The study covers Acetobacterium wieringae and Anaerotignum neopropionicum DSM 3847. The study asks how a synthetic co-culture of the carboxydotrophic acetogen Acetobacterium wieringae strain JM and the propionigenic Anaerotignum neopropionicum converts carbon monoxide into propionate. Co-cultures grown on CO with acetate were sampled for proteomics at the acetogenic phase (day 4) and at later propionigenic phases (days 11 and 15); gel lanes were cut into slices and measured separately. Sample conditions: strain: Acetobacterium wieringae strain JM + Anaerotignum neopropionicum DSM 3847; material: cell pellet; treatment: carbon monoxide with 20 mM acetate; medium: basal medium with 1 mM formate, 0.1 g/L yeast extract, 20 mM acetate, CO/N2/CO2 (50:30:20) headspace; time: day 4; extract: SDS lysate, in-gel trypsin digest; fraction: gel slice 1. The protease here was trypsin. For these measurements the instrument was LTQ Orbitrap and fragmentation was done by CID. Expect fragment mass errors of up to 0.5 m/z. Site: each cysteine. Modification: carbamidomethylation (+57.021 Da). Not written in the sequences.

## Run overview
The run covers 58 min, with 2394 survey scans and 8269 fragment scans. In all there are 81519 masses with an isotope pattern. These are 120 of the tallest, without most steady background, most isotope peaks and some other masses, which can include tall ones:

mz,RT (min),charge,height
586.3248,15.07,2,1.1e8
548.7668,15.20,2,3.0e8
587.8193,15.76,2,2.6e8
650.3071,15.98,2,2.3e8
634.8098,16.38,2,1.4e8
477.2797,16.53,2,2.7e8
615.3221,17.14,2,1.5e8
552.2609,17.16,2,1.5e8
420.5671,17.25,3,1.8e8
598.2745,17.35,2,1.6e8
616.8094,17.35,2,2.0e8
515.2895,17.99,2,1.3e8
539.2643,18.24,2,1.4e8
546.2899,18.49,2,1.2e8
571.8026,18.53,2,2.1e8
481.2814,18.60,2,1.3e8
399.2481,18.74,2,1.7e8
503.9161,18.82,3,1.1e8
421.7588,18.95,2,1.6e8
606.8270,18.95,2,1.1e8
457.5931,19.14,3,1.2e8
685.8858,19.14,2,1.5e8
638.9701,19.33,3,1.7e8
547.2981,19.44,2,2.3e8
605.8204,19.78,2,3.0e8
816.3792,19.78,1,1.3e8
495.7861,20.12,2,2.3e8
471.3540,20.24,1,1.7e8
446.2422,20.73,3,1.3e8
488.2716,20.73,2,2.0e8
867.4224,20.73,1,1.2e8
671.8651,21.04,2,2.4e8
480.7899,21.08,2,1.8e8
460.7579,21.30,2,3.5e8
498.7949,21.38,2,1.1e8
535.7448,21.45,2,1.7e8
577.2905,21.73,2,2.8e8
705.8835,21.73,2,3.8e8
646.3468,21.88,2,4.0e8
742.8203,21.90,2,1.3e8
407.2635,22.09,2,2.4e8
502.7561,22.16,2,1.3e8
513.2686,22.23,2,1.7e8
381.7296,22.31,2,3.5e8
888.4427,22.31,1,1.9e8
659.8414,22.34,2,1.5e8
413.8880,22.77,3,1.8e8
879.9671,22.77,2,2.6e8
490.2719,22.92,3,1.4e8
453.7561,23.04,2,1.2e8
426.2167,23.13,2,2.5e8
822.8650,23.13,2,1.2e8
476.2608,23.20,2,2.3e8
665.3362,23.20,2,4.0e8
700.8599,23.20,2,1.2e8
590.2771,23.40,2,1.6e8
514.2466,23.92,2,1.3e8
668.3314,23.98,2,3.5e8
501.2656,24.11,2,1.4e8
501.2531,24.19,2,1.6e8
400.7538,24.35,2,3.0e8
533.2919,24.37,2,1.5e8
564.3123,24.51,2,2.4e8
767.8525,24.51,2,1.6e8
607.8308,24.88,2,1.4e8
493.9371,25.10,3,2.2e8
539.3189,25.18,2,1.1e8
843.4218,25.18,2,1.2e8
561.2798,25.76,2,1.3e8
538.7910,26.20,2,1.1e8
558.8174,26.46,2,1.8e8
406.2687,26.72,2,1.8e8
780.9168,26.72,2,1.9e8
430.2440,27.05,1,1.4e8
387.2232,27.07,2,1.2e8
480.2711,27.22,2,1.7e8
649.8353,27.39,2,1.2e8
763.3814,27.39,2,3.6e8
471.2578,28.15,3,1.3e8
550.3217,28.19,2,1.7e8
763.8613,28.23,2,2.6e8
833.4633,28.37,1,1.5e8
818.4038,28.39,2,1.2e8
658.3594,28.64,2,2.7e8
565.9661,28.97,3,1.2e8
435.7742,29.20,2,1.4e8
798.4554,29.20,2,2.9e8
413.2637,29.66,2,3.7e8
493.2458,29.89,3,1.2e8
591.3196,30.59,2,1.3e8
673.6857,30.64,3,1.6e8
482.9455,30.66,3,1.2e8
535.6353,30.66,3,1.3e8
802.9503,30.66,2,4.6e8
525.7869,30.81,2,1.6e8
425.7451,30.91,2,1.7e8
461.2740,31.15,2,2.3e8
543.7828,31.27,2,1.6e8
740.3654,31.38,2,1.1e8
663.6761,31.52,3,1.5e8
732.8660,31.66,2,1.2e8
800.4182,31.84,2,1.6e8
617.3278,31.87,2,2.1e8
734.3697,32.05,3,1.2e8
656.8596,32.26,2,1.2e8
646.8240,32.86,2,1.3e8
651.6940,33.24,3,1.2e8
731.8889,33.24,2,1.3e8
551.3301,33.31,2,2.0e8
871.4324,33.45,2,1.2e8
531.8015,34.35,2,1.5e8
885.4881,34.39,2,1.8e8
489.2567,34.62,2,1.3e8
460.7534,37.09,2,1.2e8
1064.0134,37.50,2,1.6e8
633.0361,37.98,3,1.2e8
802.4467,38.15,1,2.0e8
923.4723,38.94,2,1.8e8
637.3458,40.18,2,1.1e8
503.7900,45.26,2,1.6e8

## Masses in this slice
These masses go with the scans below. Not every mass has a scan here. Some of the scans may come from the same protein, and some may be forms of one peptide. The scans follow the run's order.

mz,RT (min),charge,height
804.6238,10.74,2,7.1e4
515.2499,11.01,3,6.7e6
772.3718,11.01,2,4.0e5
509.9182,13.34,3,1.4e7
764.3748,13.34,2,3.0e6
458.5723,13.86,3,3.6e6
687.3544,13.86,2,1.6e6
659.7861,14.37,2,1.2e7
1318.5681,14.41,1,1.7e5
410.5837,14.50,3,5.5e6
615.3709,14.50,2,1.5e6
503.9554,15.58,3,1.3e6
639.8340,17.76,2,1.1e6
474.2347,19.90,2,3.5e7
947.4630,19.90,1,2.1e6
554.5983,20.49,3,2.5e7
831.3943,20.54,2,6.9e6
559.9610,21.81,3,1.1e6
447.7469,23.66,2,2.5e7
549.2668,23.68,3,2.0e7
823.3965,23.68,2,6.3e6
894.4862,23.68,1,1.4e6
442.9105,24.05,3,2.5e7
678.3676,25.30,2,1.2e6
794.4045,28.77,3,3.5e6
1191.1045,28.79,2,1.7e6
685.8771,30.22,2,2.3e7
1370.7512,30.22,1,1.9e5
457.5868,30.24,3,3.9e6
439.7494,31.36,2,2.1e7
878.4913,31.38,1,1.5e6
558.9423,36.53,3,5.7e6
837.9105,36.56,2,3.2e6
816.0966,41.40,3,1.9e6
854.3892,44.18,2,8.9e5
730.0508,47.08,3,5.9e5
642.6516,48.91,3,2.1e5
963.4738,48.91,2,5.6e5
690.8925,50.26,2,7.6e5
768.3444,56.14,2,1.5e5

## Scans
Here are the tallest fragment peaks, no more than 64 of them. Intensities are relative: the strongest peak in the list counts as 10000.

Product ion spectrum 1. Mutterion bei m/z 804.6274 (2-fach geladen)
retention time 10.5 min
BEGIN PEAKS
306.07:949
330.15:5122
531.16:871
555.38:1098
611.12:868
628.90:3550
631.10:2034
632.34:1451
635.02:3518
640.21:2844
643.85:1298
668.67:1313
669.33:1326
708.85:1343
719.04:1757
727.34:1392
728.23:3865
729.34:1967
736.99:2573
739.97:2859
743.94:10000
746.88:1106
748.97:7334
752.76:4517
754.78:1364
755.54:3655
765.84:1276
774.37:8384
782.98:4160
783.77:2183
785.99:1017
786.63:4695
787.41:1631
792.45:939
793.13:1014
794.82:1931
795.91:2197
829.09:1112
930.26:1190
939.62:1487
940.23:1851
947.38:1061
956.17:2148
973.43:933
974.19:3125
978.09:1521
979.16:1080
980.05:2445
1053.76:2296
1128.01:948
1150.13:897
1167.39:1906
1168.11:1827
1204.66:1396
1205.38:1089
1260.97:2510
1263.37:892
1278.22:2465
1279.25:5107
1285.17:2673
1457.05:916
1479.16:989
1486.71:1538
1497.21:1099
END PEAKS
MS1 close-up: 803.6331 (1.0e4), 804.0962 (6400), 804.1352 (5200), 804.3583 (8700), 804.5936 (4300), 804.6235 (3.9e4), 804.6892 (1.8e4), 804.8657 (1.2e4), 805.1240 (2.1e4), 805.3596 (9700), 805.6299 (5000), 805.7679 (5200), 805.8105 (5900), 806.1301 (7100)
Proposed peptide: no reliable match

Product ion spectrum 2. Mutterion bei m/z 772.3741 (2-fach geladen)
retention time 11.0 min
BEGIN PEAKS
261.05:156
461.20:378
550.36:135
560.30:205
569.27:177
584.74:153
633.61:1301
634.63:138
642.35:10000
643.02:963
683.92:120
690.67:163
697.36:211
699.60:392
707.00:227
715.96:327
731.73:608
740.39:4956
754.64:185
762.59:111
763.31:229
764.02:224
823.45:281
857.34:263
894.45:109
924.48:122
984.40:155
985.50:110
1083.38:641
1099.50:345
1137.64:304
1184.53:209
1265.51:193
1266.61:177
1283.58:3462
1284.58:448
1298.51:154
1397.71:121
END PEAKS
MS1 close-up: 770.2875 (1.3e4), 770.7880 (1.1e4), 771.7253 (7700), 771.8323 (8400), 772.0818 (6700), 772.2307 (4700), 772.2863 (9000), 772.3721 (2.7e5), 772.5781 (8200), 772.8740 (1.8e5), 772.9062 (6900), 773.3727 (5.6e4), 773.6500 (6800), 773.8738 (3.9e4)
Proposed peptide: LM[Oxidation]PSNQCHVTNVK
Assignment confidence: 99%
Marked peaks:
261.05	b2
461.20	y4
560.30	y5
633.61	y11-H2O++
642.35	y11++
697.36	y6
707.00	y12-H2O++
715.96	y12++
763.31	prec-H2O++
857.34	y7
984.40	b8
1083.38	b9
1099.50	y9
1184.53	b10
1283.58	y11
1284.58	y11 isotope
1298.51	b11

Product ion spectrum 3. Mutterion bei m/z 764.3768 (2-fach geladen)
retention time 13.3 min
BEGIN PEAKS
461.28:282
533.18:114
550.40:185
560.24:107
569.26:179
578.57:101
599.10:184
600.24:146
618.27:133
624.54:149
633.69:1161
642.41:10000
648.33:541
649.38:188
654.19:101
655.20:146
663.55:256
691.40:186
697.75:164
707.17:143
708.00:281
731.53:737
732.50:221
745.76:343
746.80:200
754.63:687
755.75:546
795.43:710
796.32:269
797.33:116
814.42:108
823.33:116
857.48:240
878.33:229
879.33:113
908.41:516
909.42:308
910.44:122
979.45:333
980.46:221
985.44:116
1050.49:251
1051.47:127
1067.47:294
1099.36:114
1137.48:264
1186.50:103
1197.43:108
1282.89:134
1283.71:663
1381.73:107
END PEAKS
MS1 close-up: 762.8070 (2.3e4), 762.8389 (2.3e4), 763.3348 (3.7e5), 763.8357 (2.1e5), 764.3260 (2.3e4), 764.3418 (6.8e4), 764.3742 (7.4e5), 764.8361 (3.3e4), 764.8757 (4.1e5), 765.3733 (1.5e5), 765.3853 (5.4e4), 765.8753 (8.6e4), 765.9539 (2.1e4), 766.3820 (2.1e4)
Against scan 2, this peptide measures about 15.99 Da lighter. The peaks in common include that scan's y4, y7, y11 and y11++. Shifted by that mass, divided by the ion's charge: scan 2's b9 to 1067.47, y12++ to 708.00.
Proposed peptide: LMPSNQCHVTNVK
Assignment confidence: 99%
Marked peaks:
461.28	y4
633.69	y11-H2O++ or b11-NH3++
642.41	y11++
708.00	y12++
857.48	y7
1050.49	b9-NH3
1051.47	b9-NH3 isotope
1067.47	b9
1283.71	y11

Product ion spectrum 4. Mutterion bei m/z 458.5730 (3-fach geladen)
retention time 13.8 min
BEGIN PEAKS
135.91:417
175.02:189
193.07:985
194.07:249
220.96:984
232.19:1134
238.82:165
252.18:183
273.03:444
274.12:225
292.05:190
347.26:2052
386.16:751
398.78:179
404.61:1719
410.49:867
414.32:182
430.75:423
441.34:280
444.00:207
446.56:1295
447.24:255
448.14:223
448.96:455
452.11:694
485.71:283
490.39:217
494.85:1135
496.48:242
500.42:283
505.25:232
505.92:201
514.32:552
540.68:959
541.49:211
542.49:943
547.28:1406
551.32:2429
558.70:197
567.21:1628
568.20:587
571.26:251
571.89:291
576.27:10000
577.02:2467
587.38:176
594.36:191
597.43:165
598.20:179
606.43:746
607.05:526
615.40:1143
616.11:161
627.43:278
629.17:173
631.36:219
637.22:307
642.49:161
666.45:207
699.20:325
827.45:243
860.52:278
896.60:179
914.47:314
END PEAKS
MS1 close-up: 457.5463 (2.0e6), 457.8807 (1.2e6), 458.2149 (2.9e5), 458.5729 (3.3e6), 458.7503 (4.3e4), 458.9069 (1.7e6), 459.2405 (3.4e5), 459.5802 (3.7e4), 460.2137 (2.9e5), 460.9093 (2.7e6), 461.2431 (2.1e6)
Proposed peptide: SGQIKPSESLDGR
Assignment confidence: 99%
Marked peaks:
232.19	y2
273.03	b3
347.26	y3
386.16	b4
430.75	y8++
494.85	y9++
542.49	y10-H2O++
547.28	y5
551.32	y10++
571.89	b11++
615.40	y11++
827.45	b8
860.52	y8
914.47	b9

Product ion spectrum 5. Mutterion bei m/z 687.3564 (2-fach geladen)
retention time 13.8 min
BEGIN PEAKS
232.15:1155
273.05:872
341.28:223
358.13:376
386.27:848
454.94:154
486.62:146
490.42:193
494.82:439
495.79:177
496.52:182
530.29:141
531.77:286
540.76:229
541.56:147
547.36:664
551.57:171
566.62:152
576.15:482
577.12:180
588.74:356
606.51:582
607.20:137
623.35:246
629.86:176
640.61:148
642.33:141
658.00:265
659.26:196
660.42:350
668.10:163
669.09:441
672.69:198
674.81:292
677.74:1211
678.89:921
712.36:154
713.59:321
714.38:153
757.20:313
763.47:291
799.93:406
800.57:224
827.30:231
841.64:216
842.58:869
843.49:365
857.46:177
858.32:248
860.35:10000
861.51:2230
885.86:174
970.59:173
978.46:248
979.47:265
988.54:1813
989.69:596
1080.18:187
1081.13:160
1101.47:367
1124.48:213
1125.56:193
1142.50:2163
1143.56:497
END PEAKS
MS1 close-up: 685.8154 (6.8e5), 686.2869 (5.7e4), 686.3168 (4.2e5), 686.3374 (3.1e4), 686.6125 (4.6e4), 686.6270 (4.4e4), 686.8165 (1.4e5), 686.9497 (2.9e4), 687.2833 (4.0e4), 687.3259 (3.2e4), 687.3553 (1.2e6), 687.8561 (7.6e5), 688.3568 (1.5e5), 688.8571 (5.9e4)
Same neutral mass as scan 4, at another charge and at about the same time. Recurring here: that scan's b3, b4, b8, y2, y5, y8 and y9++.
Proposed peptide: SGQIKPSESLDGR
Assignment confidence: 99%
Marked peaks:
232.15	y2
273.05	b3
358.13	a4
386.27	b4
494.82	y9++
547.36	y5
763.47	y7
827.30	b8
860.35	y8
861.51	y8 isotope
988.54	y9
989.69	y9 isotope
1101.47	y10
1124.48	b11-H2O
1142.50	b11
1143.56	b11 isotope

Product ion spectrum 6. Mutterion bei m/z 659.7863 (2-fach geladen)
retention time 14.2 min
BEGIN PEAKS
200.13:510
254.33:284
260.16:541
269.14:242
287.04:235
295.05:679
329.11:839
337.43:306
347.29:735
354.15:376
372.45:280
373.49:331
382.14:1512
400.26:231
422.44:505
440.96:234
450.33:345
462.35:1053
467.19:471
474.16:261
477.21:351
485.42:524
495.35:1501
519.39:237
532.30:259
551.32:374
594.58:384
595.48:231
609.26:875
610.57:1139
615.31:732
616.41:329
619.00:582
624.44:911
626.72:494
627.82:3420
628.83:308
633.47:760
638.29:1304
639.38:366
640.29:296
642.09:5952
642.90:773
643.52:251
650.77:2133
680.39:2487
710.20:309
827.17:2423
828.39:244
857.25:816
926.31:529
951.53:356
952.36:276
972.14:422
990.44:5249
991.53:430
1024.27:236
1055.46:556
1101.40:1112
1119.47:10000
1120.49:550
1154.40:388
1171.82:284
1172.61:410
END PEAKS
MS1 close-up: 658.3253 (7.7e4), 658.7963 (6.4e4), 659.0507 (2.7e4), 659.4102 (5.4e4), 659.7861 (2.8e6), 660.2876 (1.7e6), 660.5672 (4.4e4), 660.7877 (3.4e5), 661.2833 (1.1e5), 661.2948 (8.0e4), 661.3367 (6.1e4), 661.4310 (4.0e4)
Proposed peptide: AQEYM[Oxidation]AM[Oxidation]DSLK
Assignment confidence: 99%
Marked peaks:
200.13	b2
260.16	y2
329.11	b3
347.29	y3
462.35	y4
474.16	b4-H2O
609.26	y5
624.44	y10++
650.77	prec-H2O++
680.39	y6
710.20	b6
827.17	y7
857.25	b7
990.44	y8
991.53	y8 isotope
1101.40	y9-H2O
1119.47	y9
1120.49	y9 isotope
1154.40	b10-H2O
1172.61	b10

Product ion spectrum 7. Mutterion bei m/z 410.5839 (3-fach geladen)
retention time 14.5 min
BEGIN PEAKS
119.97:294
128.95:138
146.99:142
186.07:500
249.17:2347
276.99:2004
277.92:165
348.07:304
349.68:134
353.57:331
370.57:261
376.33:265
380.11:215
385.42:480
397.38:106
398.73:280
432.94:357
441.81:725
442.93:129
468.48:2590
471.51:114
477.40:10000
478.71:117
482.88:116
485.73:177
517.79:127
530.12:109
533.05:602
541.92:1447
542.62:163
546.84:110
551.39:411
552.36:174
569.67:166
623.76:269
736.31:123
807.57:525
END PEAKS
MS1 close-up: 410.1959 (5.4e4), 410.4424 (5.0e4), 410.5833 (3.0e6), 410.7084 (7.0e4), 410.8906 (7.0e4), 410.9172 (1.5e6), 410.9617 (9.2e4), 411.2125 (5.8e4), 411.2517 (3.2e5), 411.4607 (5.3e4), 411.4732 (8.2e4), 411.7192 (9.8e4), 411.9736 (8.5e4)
Proposed peptide: FEALAARPVKK
Assignment confidence: 99%
Marked peaks:
249.17	a2
276.99	b2
348.07	b3
380.11	b7++
385.42	y7++
441.81	y8++
468.48	y9-H2O++
477.40	y9++
541.92	y10++

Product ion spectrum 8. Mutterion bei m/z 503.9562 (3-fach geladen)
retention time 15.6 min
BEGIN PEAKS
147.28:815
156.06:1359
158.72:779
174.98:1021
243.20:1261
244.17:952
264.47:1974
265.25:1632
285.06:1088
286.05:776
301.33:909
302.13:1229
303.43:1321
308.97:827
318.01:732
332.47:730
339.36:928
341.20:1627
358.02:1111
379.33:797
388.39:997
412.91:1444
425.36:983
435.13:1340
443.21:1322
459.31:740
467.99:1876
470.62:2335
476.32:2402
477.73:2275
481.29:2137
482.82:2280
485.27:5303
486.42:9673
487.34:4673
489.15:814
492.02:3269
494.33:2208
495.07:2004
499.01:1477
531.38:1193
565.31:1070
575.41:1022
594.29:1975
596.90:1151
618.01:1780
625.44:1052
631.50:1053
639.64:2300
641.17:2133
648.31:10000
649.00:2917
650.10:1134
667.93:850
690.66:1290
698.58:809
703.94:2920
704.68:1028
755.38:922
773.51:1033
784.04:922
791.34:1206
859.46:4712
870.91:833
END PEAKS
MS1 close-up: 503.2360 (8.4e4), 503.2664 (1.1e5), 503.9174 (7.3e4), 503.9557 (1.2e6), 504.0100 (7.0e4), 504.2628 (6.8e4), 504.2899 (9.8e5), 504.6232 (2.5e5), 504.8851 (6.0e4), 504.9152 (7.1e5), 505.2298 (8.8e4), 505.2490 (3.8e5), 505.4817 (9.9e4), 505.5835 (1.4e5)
Proposed peptide: no peptide assigned

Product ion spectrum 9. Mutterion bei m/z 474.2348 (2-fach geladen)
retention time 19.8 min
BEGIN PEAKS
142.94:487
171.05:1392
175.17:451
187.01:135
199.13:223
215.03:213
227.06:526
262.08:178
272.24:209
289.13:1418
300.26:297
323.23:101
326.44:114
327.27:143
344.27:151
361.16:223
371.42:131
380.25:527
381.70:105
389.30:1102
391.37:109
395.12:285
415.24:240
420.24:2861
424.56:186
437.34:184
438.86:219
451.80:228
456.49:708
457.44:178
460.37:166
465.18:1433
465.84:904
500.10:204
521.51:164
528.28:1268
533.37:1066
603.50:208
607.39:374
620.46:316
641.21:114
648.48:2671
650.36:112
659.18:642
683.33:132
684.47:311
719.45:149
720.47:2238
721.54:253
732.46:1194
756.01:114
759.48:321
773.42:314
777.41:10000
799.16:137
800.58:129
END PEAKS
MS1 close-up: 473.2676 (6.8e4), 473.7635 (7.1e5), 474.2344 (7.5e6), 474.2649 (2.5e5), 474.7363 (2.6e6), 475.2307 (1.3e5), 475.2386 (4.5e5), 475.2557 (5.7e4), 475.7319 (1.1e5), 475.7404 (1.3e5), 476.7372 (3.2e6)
Proposed peptide: AVEDLMNR
Assignment confidence: 99%
Marked peaks:
171.05	b2
175.17	y1
289.13	y2
300.26	b3
389.30	y6++
415.24	b4
420.24	y3
438.86	y7++
465.18	prec-H2O++
528.28	b5
533.37	y4
648.48	y5
759.48	y6-H2O
773.42	b7
777.41	y6

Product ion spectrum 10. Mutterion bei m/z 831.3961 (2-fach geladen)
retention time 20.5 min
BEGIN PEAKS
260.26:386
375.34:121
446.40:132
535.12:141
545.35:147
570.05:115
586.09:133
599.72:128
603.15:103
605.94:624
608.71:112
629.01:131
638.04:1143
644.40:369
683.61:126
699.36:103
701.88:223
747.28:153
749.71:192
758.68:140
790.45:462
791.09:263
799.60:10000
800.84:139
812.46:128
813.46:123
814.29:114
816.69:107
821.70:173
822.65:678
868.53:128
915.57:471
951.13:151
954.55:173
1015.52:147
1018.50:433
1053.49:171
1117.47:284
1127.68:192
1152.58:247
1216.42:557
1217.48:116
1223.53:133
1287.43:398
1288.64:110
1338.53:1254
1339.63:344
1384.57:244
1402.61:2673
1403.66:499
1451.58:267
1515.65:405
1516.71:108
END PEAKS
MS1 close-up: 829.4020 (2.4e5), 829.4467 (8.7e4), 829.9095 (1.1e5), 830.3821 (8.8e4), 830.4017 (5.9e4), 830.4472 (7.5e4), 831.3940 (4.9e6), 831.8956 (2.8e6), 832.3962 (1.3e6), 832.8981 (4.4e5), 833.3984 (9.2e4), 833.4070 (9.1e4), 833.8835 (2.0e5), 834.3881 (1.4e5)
Proposed peptide: GSQDM[Oxidation]PDRDVVADLK
Assignment confidence: 99%
Marked peaks:
260.26	y2
545.35	y5
638.04	y11++
644.40	y6
701.88	b13++
747.28	b7
822.65	prec-H2O++
915.57	y8
1018.50	b9
1117.47	b10
1216.42	b11
1217.48	b11 isotope
1384.57	b13-H2O
1402.61	b13
1403.66	b13 isotope
1515.65	b14
1516.71	b14 isotope

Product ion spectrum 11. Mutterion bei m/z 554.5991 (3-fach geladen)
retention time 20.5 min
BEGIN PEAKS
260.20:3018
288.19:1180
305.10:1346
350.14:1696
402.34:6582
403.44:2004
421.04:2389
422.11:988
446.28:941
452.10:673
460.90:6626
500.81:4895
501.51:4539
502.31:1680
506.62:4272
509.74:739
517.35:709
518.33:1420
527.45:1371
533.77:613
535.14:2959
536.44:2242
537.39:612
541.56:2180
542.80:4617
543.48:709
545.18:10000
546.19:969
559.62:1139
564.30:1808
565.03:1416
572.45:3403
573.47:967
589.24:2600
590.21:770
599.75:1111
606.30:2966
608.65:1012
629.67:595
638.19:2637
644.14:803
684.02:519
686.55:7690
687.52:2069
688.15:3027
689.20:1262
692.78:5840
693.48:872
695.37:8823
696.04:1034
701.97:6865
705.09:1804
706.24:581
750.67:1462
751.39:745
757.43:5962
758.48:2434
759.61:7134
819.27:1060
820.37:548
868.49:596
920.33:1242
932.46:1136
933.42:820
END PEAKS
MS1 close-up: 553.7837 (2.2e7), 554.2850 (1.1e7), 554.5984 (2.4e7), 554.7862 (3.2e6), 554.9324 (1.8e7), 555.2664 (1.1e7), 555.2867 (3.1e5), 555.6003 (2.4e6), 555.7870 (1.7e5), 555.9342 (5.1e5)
Same neutral mass as scan 10, in a different charge state and at about the same time. Recurring here: scan 10's b13++, y2, y5 and y11++.
Proposed peptide: GSQDM[Oxidation]PDRDVVADLK
Assignment confidence: 99%
Marked peaks:
260.20	y2
446.28	y4
452.10	b8++
509.74	b9++
535.14	b5
545.18	y5
546.19	y5 isotope
559.62	b10++
564.30	y10++
599.75	b11-H2O++
608.65	b11++
638.19	y11++
644.14	b12++ or y6
695.37	y12++
701.97	b13++
759.61	y13++

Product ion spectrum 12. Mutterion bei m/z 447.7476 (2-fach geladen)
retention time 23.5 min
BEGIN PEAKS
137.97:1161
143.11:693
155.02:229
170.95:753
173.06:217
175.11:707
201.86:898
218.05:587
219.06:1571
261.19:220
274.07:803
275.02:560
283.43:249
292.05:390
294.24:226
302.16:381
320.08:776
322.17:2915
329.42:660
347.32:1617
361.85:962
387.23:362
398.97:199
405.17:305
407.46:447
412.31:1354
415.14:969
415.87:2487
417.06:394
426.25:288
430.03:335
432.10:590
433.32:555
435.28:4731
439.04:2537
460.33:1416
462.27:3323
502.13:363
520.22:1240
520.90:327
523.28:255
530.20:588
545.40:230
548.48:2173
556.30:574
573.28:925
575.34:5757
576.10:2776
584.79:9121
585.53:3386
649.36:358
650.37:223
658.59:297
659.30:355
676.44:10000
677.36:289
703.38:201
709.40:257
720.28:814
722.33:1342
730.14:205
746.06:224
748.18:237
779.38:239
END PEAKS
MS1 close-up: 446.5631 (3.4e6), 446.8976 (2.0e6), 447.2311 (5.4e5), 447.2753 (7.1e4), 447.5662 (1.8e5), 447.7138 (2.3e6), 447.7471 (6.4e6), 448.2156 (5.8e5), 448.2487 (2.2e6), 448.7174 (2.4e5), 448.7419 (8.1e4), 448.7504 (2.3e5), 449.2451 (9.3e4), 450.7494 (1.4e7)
Proposed peptide: AM[Oxidation]QILFR
Assignment confidence: 99%
Marked peaks:
175.11	y1
219.06	b2
322.17	y2
347.32	b3
412.31	y6++
435.28	y3
439.04	prec-H2O++
460.33	b4
548.48	y4
556.30	b5-NH3
573.28	b5
676.44	y5
677.36	y5 isotope
703.38	b6-NH3
720.28	b6

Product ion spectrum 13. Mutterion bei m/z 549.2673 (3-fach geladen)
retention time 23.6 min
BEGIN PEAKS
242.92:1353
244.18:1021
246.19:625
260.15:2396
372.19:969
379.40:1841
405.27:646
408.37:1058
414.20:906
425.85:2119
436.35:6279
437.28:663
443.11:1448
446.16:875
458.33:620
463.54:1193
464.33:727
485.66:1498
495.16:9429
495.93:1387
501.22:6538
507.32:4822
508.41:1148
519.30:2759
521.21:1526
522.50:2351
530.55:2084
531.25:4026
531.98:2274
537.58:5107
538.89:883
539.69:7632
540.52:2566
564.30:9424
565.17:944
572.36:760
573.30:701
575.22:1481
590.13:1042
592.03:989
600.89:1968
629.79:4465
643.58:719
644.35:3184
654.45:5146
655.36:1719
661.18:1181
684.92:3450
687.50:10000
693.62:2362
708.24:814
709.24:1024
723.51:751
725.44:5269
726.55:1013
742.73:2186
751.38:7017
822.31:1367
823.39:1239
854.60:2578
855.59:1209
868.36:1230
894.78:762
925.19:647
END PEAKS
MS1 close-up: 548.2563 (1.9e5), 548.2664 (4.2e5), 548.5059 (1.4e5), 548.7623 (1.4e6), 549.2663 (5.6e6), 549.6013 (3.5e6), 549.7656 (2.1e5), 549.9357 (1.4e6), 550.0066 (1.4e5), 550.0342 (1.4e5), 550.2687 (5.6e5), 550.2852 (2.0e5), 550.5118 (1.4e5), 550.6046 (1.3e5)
Compared with scan 11, this peptide measures about 16.00 Da lighter. Shared peaks include scan 11's y2, y4 and y10++. Shifted by that mass, divided by the ion's charge: scan 11's b5 to 519.30, b11++ to 600.89, b13++ to 693.62, y11++ to 629.79, y12++ to 687.50.
Proposed peptide: GSQDMPDRDVVADLK
Assignment confidence: 99%
Marked peaks:
260.15	y2
446.16	y4
458.33	y8++
519.30	b5
530.55	y14+++
564.30	y10++
600.89	b11++
629.79	y11++
644.35	y6
684.92	b13-H2O++
687.50	y12++
693.62	b13++
751.38	y13++

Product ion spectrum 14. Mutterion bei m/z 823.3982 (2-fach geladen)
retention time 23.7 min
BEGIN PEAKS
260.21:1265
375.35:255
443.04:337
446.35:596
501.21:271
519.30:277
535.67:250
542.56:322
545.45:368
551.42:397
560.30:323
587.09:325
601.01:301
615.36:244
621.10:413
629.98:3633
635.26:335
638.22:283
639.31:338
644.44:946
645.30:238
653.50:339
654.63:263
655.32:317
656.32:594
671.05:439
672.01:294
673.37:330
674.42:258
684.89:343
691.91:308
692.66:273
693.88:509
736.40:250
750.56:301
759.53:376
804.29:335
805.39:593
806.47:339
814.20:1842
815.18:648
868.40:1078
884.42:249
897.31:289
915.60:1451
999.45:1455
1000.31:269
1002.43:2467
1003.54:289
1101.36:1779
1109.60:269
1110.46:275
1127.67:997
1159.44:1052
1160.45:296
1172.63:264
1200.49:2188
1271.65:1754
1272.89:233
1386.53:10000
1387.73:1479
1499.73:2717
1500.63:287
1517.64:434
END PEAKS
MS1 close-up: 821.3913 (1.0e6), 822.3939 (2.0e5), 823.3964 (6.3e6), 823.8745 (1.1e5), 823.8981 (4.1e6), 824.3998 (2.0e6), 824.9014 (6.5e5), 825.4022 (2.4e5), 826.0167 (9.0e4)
The same neutral mass as scan 13, at another charge and at about the same time. Shared peaks include scan 13's b5, y2, y4, y6 and y11++.
Proposed peptide: GSQDMPDRDVVADLK
Assignment confidence: 99%
Marked peaks:
260.21	y2
375.35	y3
446.35	y4
501.21	b5-H2O
519.30	b5
545.45	y5
629.98	y11++
644.44	y6
645.30	y6 isotope
759.53	y7
814.20	prec-H2O++
915.60	y8
1002.43	b9
1003.54	b9 isotope
1101.36	b10
1109.60	y10-H2O
1127.67	y10
1172.63	a11
1200.49	b11
1271.65	b12
1386.53	b13
1499.73	b14
1500.63	b14 isotope

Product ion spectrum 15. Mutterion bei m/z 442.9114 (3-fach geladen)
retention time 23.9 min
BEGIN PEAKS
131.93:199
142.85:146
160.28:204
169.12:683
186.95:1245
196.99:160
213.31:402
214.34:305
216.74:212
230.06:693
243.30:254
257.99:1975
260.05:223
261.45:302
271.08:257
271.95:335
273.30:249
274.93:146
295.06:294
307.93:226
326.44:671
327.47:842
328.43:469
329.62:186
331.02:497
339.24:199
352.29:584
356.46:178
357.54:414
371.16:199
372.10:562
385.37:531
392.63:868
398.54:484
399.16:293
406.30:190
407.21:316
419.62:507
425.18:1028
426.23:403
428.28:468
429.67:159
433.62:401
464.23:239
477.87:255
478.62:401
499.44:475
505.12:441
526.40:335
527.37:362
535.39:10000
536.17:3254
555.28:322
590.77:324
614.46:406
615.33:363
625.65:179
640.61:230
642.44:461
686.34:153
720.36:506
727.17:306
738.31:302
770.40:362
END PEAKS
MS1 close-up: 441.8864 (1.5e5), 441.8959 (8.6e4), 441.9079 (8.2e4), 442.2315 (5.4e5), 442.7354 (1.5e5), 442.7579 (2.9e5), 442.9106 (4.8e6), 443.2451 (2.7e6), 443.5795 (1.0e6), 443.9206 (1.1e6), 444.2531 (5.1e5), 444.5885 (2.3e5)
Proposed peptide: no peptide assigned

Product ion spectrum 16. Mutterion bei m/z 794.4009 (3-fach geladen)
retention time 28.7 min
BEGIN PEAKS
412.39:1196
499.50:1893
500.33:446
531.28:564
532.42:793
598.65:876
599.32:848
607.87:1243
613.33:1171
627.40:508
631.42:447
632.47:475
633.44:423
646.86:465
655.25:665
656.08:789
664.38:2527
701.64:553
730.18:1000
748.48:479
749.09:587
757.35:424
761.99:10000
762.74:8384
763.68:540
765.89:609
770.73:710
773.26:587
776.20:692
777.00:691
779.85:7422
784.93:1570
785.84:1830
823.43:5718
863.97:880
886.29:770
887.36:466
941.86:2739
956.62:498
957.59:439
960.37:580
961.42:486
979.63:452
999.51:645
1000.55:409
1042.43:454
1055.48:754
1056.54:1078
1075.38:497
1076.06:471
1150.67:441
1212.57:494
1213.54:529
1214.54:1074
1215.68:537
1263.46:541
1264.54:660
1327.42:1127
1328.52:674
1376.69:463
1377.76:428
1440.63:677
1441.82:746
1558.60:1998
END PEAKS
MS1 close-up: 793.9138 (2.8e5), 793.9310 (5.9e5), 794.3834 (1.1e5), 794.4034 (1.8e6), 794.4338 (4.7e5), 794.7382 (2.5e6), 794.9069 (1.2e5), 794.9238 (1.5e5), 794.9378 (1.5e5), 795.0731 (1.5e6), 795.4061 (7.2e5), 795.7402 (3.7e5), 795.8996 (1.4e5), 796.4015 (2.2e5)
Proposed peptide: GAGVQGSQNGSVSCIGVPAGVPGGIR
Assignment confidence: 90%
Marked peaks:
412.39	y9++
499.50	y5
500.33	y5 isotope
598.65	y6
730.18	b16++
779.85	b17++
823.43	y9
863.97	b19++
941.86	b21++
956.62	y20++
979.63	y11
1042.43	b12
1558.60	b17

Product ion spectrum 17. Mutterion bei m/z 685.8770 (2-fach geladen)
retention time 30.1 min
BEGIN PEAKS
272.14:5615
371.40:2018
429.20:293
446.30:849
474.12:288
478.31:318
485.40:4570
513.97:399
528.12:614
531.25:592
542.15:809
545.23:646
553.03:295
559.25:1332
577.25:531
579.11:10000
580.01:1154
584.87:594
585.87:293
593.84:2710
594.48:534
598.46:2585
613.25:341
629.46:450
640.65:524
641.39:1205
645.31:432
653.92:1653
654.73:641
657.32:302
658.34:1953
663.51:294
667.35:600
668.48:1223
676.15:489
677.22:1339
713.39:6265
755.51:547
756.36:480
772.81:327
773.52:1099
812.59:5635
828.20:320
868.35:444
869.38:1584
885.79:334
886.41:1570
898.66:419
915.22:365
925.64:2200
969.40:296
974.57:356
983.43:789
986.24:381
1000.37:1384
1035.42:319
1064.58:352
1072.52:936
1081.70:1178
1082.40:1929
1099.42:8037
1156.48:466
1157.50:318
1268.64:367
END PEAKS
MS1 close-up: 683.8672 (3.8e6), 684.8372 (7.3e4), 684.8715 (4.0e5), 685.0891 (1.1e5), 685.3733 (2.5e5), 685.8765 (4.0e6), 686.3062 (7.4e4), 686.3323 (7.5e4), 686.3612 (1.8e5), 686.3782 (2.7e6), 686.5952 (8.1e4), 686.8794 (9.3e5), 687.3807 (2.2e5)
Proposed peptide: IANM[Oxidation]LVDINVPR
Assignment confidence: 99%
Marked peaks:
272.14	y2
371.40	y3
429.20	b4-NH3
446.30	b4
485.40	y4
531.25	a5
542.15	b5-NH3
559.25	b5
593.84	y10++
598.46	y5
629.46	y11++
641.39	b6-NH3
658.34	b6
677.22	prec-H2O++
713.39	y6
755.51	b7-H2O
773.52	b7
812.59	y7
868.35	b8-H2O
869.38	b8-NH3
886.41	b8
925.64	y8
983.43	b9-NH3
1000.37	b9
1072.52	y9
1081.70	b10-H2O
1099.42	b10

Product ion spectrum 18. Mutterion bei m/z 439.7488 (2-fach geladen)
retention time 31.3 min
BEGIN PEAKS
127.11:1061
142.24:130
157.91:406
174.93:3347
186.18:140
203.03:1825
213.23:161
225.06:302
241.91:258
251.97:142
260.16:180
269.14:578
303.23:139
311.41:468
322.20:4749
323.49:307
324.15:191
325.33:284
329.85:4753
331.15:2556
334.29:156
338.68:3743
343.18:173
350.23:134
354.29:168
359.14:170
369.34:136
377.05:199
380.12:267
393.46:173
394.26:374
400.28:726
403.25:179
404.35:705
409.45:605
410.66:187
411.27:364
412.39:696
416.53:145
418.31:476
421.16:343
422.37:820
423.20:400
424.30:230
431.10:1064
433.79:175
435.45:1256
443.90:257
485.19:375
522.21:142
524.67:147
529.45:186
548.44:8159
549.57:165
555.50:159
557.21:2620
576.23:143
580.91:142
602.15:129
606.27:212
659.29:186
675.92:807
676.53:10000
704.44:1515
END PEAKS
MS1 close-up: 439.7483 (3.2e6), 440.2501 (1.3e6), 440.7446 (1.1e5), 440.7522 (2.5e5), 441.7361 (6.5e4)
Relative to scan 12, this peptide measures about 16.00 Da lighter. Shared peaks include scan 12's y2, y3, y4 and y5. Moved by the same mass, divided by the ion's charge: that scan's b2 to 203.03, b3 to 331.15, b5 to 557.21, b6 to 704.44, y6++ to 404.35.
Proposed peptide: AMQILFR
Assignment confidence: 99%
Marked peaks:
174.93	y1 or a2
203.03	b2
322.20	y2
331.15	b3
338.68	y5++
404.35	y6++
418.31	y3-NH3
435.45	y3
548.44	y4
549.57	y4 isotope
557.21	b5
676.53	y5
704.44	b6

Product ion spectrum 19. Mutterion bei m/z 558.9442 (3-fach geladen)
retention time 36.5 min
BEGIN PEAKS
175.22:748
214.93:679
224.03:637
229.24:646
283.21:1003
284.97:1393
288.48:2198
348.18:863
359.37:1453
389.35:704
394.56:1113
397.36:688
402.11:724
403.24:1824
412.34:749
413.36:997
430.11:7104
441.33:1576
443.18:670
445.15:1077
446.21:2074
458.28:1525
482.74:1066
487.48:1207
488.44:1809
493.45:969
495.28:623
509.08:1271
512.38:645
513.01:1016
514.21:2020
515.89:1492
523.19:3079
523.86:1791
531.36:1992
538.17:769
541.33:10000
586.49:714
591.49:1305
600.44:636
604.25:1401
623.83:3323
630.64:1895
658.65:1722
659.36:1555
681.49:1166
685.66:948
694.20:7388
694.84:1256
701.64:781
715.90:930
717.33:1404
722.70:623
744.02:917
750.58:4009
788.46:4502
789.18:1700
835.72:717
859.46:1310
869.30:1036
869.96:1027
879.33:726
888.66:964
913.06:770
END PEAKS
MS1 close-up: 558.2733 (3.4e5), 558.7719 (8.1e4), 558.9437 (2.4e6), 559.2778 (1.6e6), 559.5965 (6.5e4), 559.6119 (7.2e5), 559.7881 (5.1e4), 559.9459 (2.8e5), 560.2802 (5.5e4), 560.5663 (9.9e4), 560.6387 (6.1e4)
Proposed peptide: DNM[Oxidation]VQIAADAAEAAIR
Assignment confidence: 99%
Marked peaks:
175.22	y1
288.48	y2
359.37	y3
412.34	y4-H2O
413.36	y4-NH3
430.11	b8++ or y4
458.28	b4-H2O
523.19	b10++
600.44	y12++
604.25	b5
630.64	y6
694.20	b14++
701.64	y7
717.33	b6
788.46	b7
859.46	b8

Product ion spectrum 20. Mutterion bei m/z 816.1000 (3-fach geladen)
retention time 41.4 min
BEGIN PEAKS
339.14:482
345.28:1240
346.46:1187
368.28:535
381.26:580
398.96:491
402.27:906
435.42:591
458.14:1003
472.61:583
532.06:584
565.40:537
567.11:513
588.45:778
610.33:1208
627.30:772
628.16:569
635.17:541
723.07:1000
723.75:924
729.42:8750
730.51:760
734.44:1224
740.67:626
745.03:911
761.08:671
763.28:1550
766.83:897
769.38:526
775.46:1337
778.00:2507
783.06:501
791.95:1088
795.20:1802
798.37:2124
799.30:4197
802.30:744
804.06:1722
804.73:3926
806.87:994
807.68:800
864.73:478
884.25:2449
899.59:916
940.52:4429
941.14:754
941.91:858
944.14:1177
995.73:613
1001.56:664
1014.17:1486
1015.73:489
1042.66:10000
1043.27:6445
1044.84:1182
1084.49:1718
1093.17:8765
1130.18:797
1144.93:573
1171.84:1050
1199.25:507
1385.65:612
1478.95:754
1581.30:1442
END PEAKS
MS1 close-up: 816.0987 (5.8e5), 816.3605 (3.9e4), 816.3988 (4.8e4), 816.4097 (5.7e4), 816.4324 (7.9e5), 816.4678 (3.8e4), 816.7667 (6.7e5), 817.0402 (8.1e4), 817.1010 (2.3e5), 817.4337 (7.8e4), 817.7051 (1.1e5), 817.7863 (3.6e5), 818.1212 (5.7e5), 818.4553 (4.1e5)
Proposed peptide: NFTGFNNAPVVIGDDKILENIR
Assignment confidence: 85%
Lower-ranked matches: none of these [15%]
Marked peaks:
345.28	b3-H2O
402.27	y3
567.11	b5
729.42	y20+++
795.20	b7
940.52	y17++
1014.17	y18++ or b19-H2O++
1042.66	y19++
1093.17	y20++

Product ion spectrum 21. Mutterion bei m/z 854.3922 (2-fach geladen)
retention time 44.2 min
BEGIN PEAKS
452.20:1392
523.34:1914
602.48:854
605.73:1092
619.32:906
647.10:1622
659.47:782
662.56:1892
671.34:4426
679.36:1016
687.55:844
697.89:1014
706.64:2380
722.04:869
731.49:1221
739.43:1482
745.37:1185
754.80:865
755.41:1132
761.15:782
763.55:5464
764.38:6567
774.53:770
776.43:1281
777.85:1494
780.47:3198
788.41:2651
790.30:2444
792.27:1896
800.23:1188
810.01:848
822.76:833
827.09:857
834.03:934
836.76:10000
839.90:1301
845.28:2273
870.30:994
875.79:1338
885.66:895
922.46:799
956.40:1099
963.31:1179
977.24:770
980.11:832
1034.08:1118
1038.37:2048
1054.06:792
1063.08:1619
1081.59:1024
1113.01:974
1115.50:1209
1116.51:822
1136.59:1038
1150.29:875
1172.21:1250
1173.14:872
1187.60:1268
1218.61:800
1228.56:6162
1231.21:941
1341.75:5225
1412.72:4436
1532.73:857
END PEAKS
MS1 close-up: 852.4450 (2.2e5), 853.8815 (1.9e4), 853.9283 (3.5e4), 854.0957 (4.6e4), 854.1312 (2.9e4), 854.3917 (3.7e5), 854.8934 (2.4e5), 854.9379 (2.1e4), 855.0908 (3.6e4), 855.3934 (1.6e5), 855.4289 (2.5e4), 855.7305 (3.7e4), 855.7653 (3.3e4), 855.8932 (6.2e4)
Proposed peptide: RADFDM[Oxidation]LDTFIANY
Assignment confidence: 99%
Marked peaks:
671.34	b11++
845.28	prec-H2O++
956.40	y8
1081.59	b9
1218.61	y10
1228.56	b10
1341.75	b11
1412.72	b12

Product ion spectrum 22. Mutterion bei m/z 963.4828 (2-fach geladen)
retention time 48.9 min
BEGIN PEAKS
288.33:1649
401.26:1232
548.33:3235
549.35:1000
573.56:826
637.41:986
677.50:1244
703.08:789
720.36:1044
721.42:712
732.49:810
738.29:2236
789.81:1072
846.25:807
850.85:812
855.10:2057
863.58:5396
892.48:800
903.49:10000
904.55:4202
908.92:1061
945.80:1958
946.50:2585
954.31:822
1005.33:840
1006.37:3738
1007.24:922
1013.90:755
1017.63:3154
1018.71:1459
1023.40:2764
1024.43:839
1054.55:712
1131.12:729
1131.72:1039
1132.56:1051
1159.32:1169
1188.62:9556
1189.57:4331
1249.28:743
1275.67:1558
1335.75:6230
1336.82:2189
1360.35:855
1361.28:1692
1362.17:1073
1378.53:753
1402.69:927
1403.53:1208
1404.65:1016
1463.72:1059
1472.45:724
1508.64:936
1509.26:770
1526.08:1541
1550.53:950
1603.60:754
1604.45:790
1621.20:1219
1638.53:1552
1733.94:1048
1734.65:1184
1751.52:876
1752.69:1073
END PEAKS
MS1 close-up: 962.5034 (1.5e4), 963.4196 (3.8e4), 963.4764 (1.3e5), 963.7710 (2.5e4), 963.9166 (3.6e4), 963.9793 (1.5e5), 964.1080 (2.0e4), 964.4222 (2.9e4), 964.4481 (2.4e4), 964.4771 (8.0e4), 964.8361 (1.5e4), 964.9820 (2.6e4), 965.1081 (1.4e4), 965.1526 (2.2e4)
Proposed peptide: SIFDQFGNNPEEFILR
Assignment confidence: 90%
Marked peaks:
288.33	y2
401.26	y3
548.33	y4
549.35	y4 isotope
677.50	y5
720.36	b6-H2O
732.49	y12++
738.29	b6
789.81	y13++
863.58	y14++
892.48	b8-NH3
903.49	y7
904.55	y7 isotope
954.31	prec-H2O++
1005.33	b9-H2O
1006.37	b9-NH3
1007.24	b9-NH3 isotope
1017.63	y8
1018.71	y8 isotope
1023.40	b9
1024.43	b9 isotope
1131.72	y9
1188.62	y10
1189.57	y10 isotope
1249.28	b11
1335.75	y11
1336.82	y11 isotope
1378.53	b12
1463.72	y12
1508.64	b13-NH3
1638.53	b14
1733.94	b15-H2O

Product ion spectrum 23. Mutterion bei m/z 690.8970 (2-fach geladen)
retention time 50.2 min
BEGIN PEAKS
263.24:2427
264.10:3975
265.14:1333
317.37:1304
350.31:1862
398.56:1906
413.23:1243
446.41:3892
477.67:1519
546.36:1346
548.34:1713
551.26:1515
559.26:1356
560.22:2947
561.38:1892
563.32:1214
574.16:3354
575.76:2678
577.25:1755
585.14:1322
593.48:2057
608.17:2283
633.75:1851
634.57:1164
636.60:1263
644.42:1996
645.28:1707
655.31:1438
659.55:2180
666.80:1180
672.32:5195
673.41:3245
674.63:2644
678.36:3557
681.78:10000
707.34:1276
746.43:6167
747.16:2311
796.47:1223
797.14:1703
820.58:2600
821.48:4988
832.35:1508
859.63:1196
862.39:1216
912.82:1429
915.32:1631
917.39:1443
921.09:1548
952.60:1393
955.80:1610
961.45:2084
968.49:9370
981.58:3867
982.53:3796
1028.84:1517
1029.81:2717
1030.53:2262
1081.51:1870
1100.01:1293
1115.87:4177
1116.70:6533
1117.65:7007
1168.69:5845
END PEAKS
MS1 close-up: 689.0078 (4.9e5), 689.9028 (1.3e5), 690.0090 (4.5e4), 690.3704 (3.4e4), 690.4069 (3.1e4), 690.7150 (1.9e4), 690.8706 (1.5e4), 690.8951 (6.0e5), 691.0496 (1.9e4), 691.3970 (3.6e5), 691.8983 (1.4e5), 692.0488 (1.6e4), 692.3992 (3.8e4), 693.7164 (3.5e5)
Proposed peptide: VLSLFFIDEVAK
Assignment confidence: 99%
Marked peaks:
317.37	y3
413.23	b4
446.41	y4
560.22	b5
585.14	y10++
681.78	prec-H2O++
707.34	b6
820.58	b7
821.48	y7
968.49	y8
1081.51	y9
1168.69	y10

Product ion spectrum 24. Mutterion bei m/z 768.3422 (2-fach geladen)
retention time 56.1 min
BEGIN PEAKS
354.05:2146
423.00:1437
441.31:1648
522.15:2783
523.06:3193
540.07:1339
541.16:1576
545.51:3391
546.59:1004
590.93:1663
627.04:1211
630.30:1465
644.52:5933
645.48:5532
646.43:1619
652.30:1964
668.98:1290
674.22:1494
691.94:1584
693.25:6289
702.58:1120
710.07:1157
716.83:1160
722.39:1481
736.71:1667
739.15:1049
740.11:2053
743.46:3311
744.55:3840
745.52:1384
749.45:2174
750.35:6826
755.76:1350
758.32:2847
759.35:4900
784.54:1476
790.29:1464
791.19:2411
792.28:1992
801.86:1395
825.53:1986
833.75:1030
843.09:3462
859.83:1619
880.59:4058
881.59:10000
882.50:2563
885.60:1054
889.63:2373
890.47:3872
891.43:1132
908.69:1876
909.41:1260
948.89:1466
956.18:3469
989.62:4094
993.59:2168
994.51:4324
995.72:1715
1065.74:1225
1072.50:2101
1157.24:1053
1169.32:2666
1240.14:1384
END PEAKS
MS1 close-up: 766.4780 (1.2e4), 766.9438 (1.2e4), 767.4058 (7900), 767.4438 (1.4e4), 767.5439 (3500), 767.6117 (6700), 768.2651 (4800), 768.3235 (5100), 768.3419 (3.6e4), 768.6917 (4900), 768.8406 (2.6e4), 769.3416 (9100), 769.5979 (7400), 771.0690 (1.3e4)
Proposed peptide: ADFDMLDTFIANY
Assignment confidence: 45%
Lower-ranked matches: none of these [55%]
Marked peaks:
627.04	y5
693.25	b6
759.35	prec-H2O++
843.09	y7
956.18	y8
1169.32	b10

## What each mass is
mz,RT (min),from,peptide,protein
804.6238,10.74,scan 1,unknown,-
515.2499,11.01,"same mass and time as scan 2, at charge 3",LM[Oxidation]PSNQCHVTNVK,pduC
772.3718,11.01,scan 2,LM[Oxidation]PSNQCHVTNVK,pduC
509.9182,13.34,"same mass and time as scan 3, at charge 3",LMPSNQCHVTNVK,pduC
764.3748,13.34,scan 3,LMPSNQCHVTNVK,pduC
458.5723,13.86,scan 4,SGQIKPSESLDGR,Restriction endonuclease subunit R (A0A5D0WKJ8)
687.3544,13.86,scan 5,SGQIKPSESLDGR,Restriction endonuclease subunit R (A0A5D0WKJ8)
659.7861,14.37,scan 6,AQEYM[Oxidation]AM[Oxidation]DSLK,pduC
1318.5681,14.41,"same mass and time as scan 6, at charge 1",AQEYM[Oxidation]AM[Oxidation]DSLK,pduC
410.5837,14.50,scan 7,FEALAARPVKK,pduC
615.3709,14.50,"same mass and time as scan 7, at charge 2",FEALAARPVKK,pduC
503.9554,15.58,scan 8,unknown,-
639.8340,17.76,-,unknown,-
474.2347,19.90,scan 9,AVEDLMNR,pduC
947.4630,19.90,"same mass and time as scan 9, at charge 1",AVEDLMNR,pduC
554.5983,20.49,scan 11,GSQDM[Oxidation]PDRDVVADLK,pduC
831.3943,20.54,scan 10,GSQDM[Oxidation]PDRDVVADLK,pduC
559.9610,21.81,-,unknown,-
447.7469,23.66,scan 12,AM[Oxidation]QILFR,pduC
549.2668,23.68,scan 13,GSQDMPDRDVVADLK,pduC
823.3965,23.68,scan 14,GSQDMPDRDVVADLK,pduC
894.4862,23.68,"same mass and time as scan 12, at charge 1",AM[Oxidation]QILFR,pduC
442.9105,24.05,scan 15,unknown,-
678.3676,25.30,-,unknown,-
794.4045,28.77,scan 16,GAGVQGSQNGSVSCIGVPAGVPGGIR,pduC
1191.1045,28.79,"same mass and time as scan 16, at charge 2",GAGVQGSQNGSVSCIGVPAGVPGGIR,pduC
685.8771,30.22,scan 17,IANM[Oxidation]LVDINVPR,pduC
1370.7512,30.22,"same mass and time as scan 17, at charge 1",IANM[Oxidation]LVDINVPR,pduC
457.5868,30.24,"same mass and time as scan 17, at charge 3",IANM[Oxidation]LVDINVPR,pduC
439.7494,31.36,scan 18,AMQILFR,pduC
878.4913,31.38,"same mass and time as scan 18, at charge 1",AMQILFR,pduC
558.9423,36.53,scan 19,DNM[Oxidation]VQIAADAAEAAIR,pduC
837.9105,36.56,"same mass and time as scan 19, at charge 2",DNM[Oxidation]VQIAADAAEAAIR,pduC
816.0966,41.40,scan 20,NFTGFNNAPVVIGDDKILENIR,Restriction endonuclease subunit R (A0A5D0WKJ8)
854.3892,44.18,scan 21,RADFDM[Oxidation]LDTFIANY,pduC
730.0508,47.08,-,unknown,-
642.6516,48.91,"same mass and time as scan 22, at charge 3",SIFDQFGNNPEEFILR,Restriction endonuclease subunit R (A0A5D0WKJ8)
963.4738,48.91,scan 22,SIFDQFGNNPEEFILR,Restriction endonuclease subunit R (A0A5D0WKJ8)
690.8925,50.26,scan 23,VLSLFFIDEVAK,Restriction endonuclease subunit R (A0A5D0WKJ8)
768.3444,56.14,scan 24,ADFDMLDTFIANY (only a guess),"pduC, if the peptide is right"

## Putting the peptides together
- Scans 2, 3, 6, 7, 9, 10, 11, 12, 13, 14, 16, 17, 18, 19 and 21: 10 peptides of Propanediol dehydratase large subunit (pduC, A0A1F2PG46). These scans cover residues 6-16, 56-69, 76-98, 136-164, 289-314, 418-424 and 444-466 of its 553 residues. Scan 24 may belong here too.
- Scans 4, 5, 20, 22 and 23: 4 peptides of Restriction endonuclease subunit R (FXB42_11290, A0A5D0WKJ8). These scans cover residues 48-69, 74-86, 404-415 and 825-840 of its 1007 residues.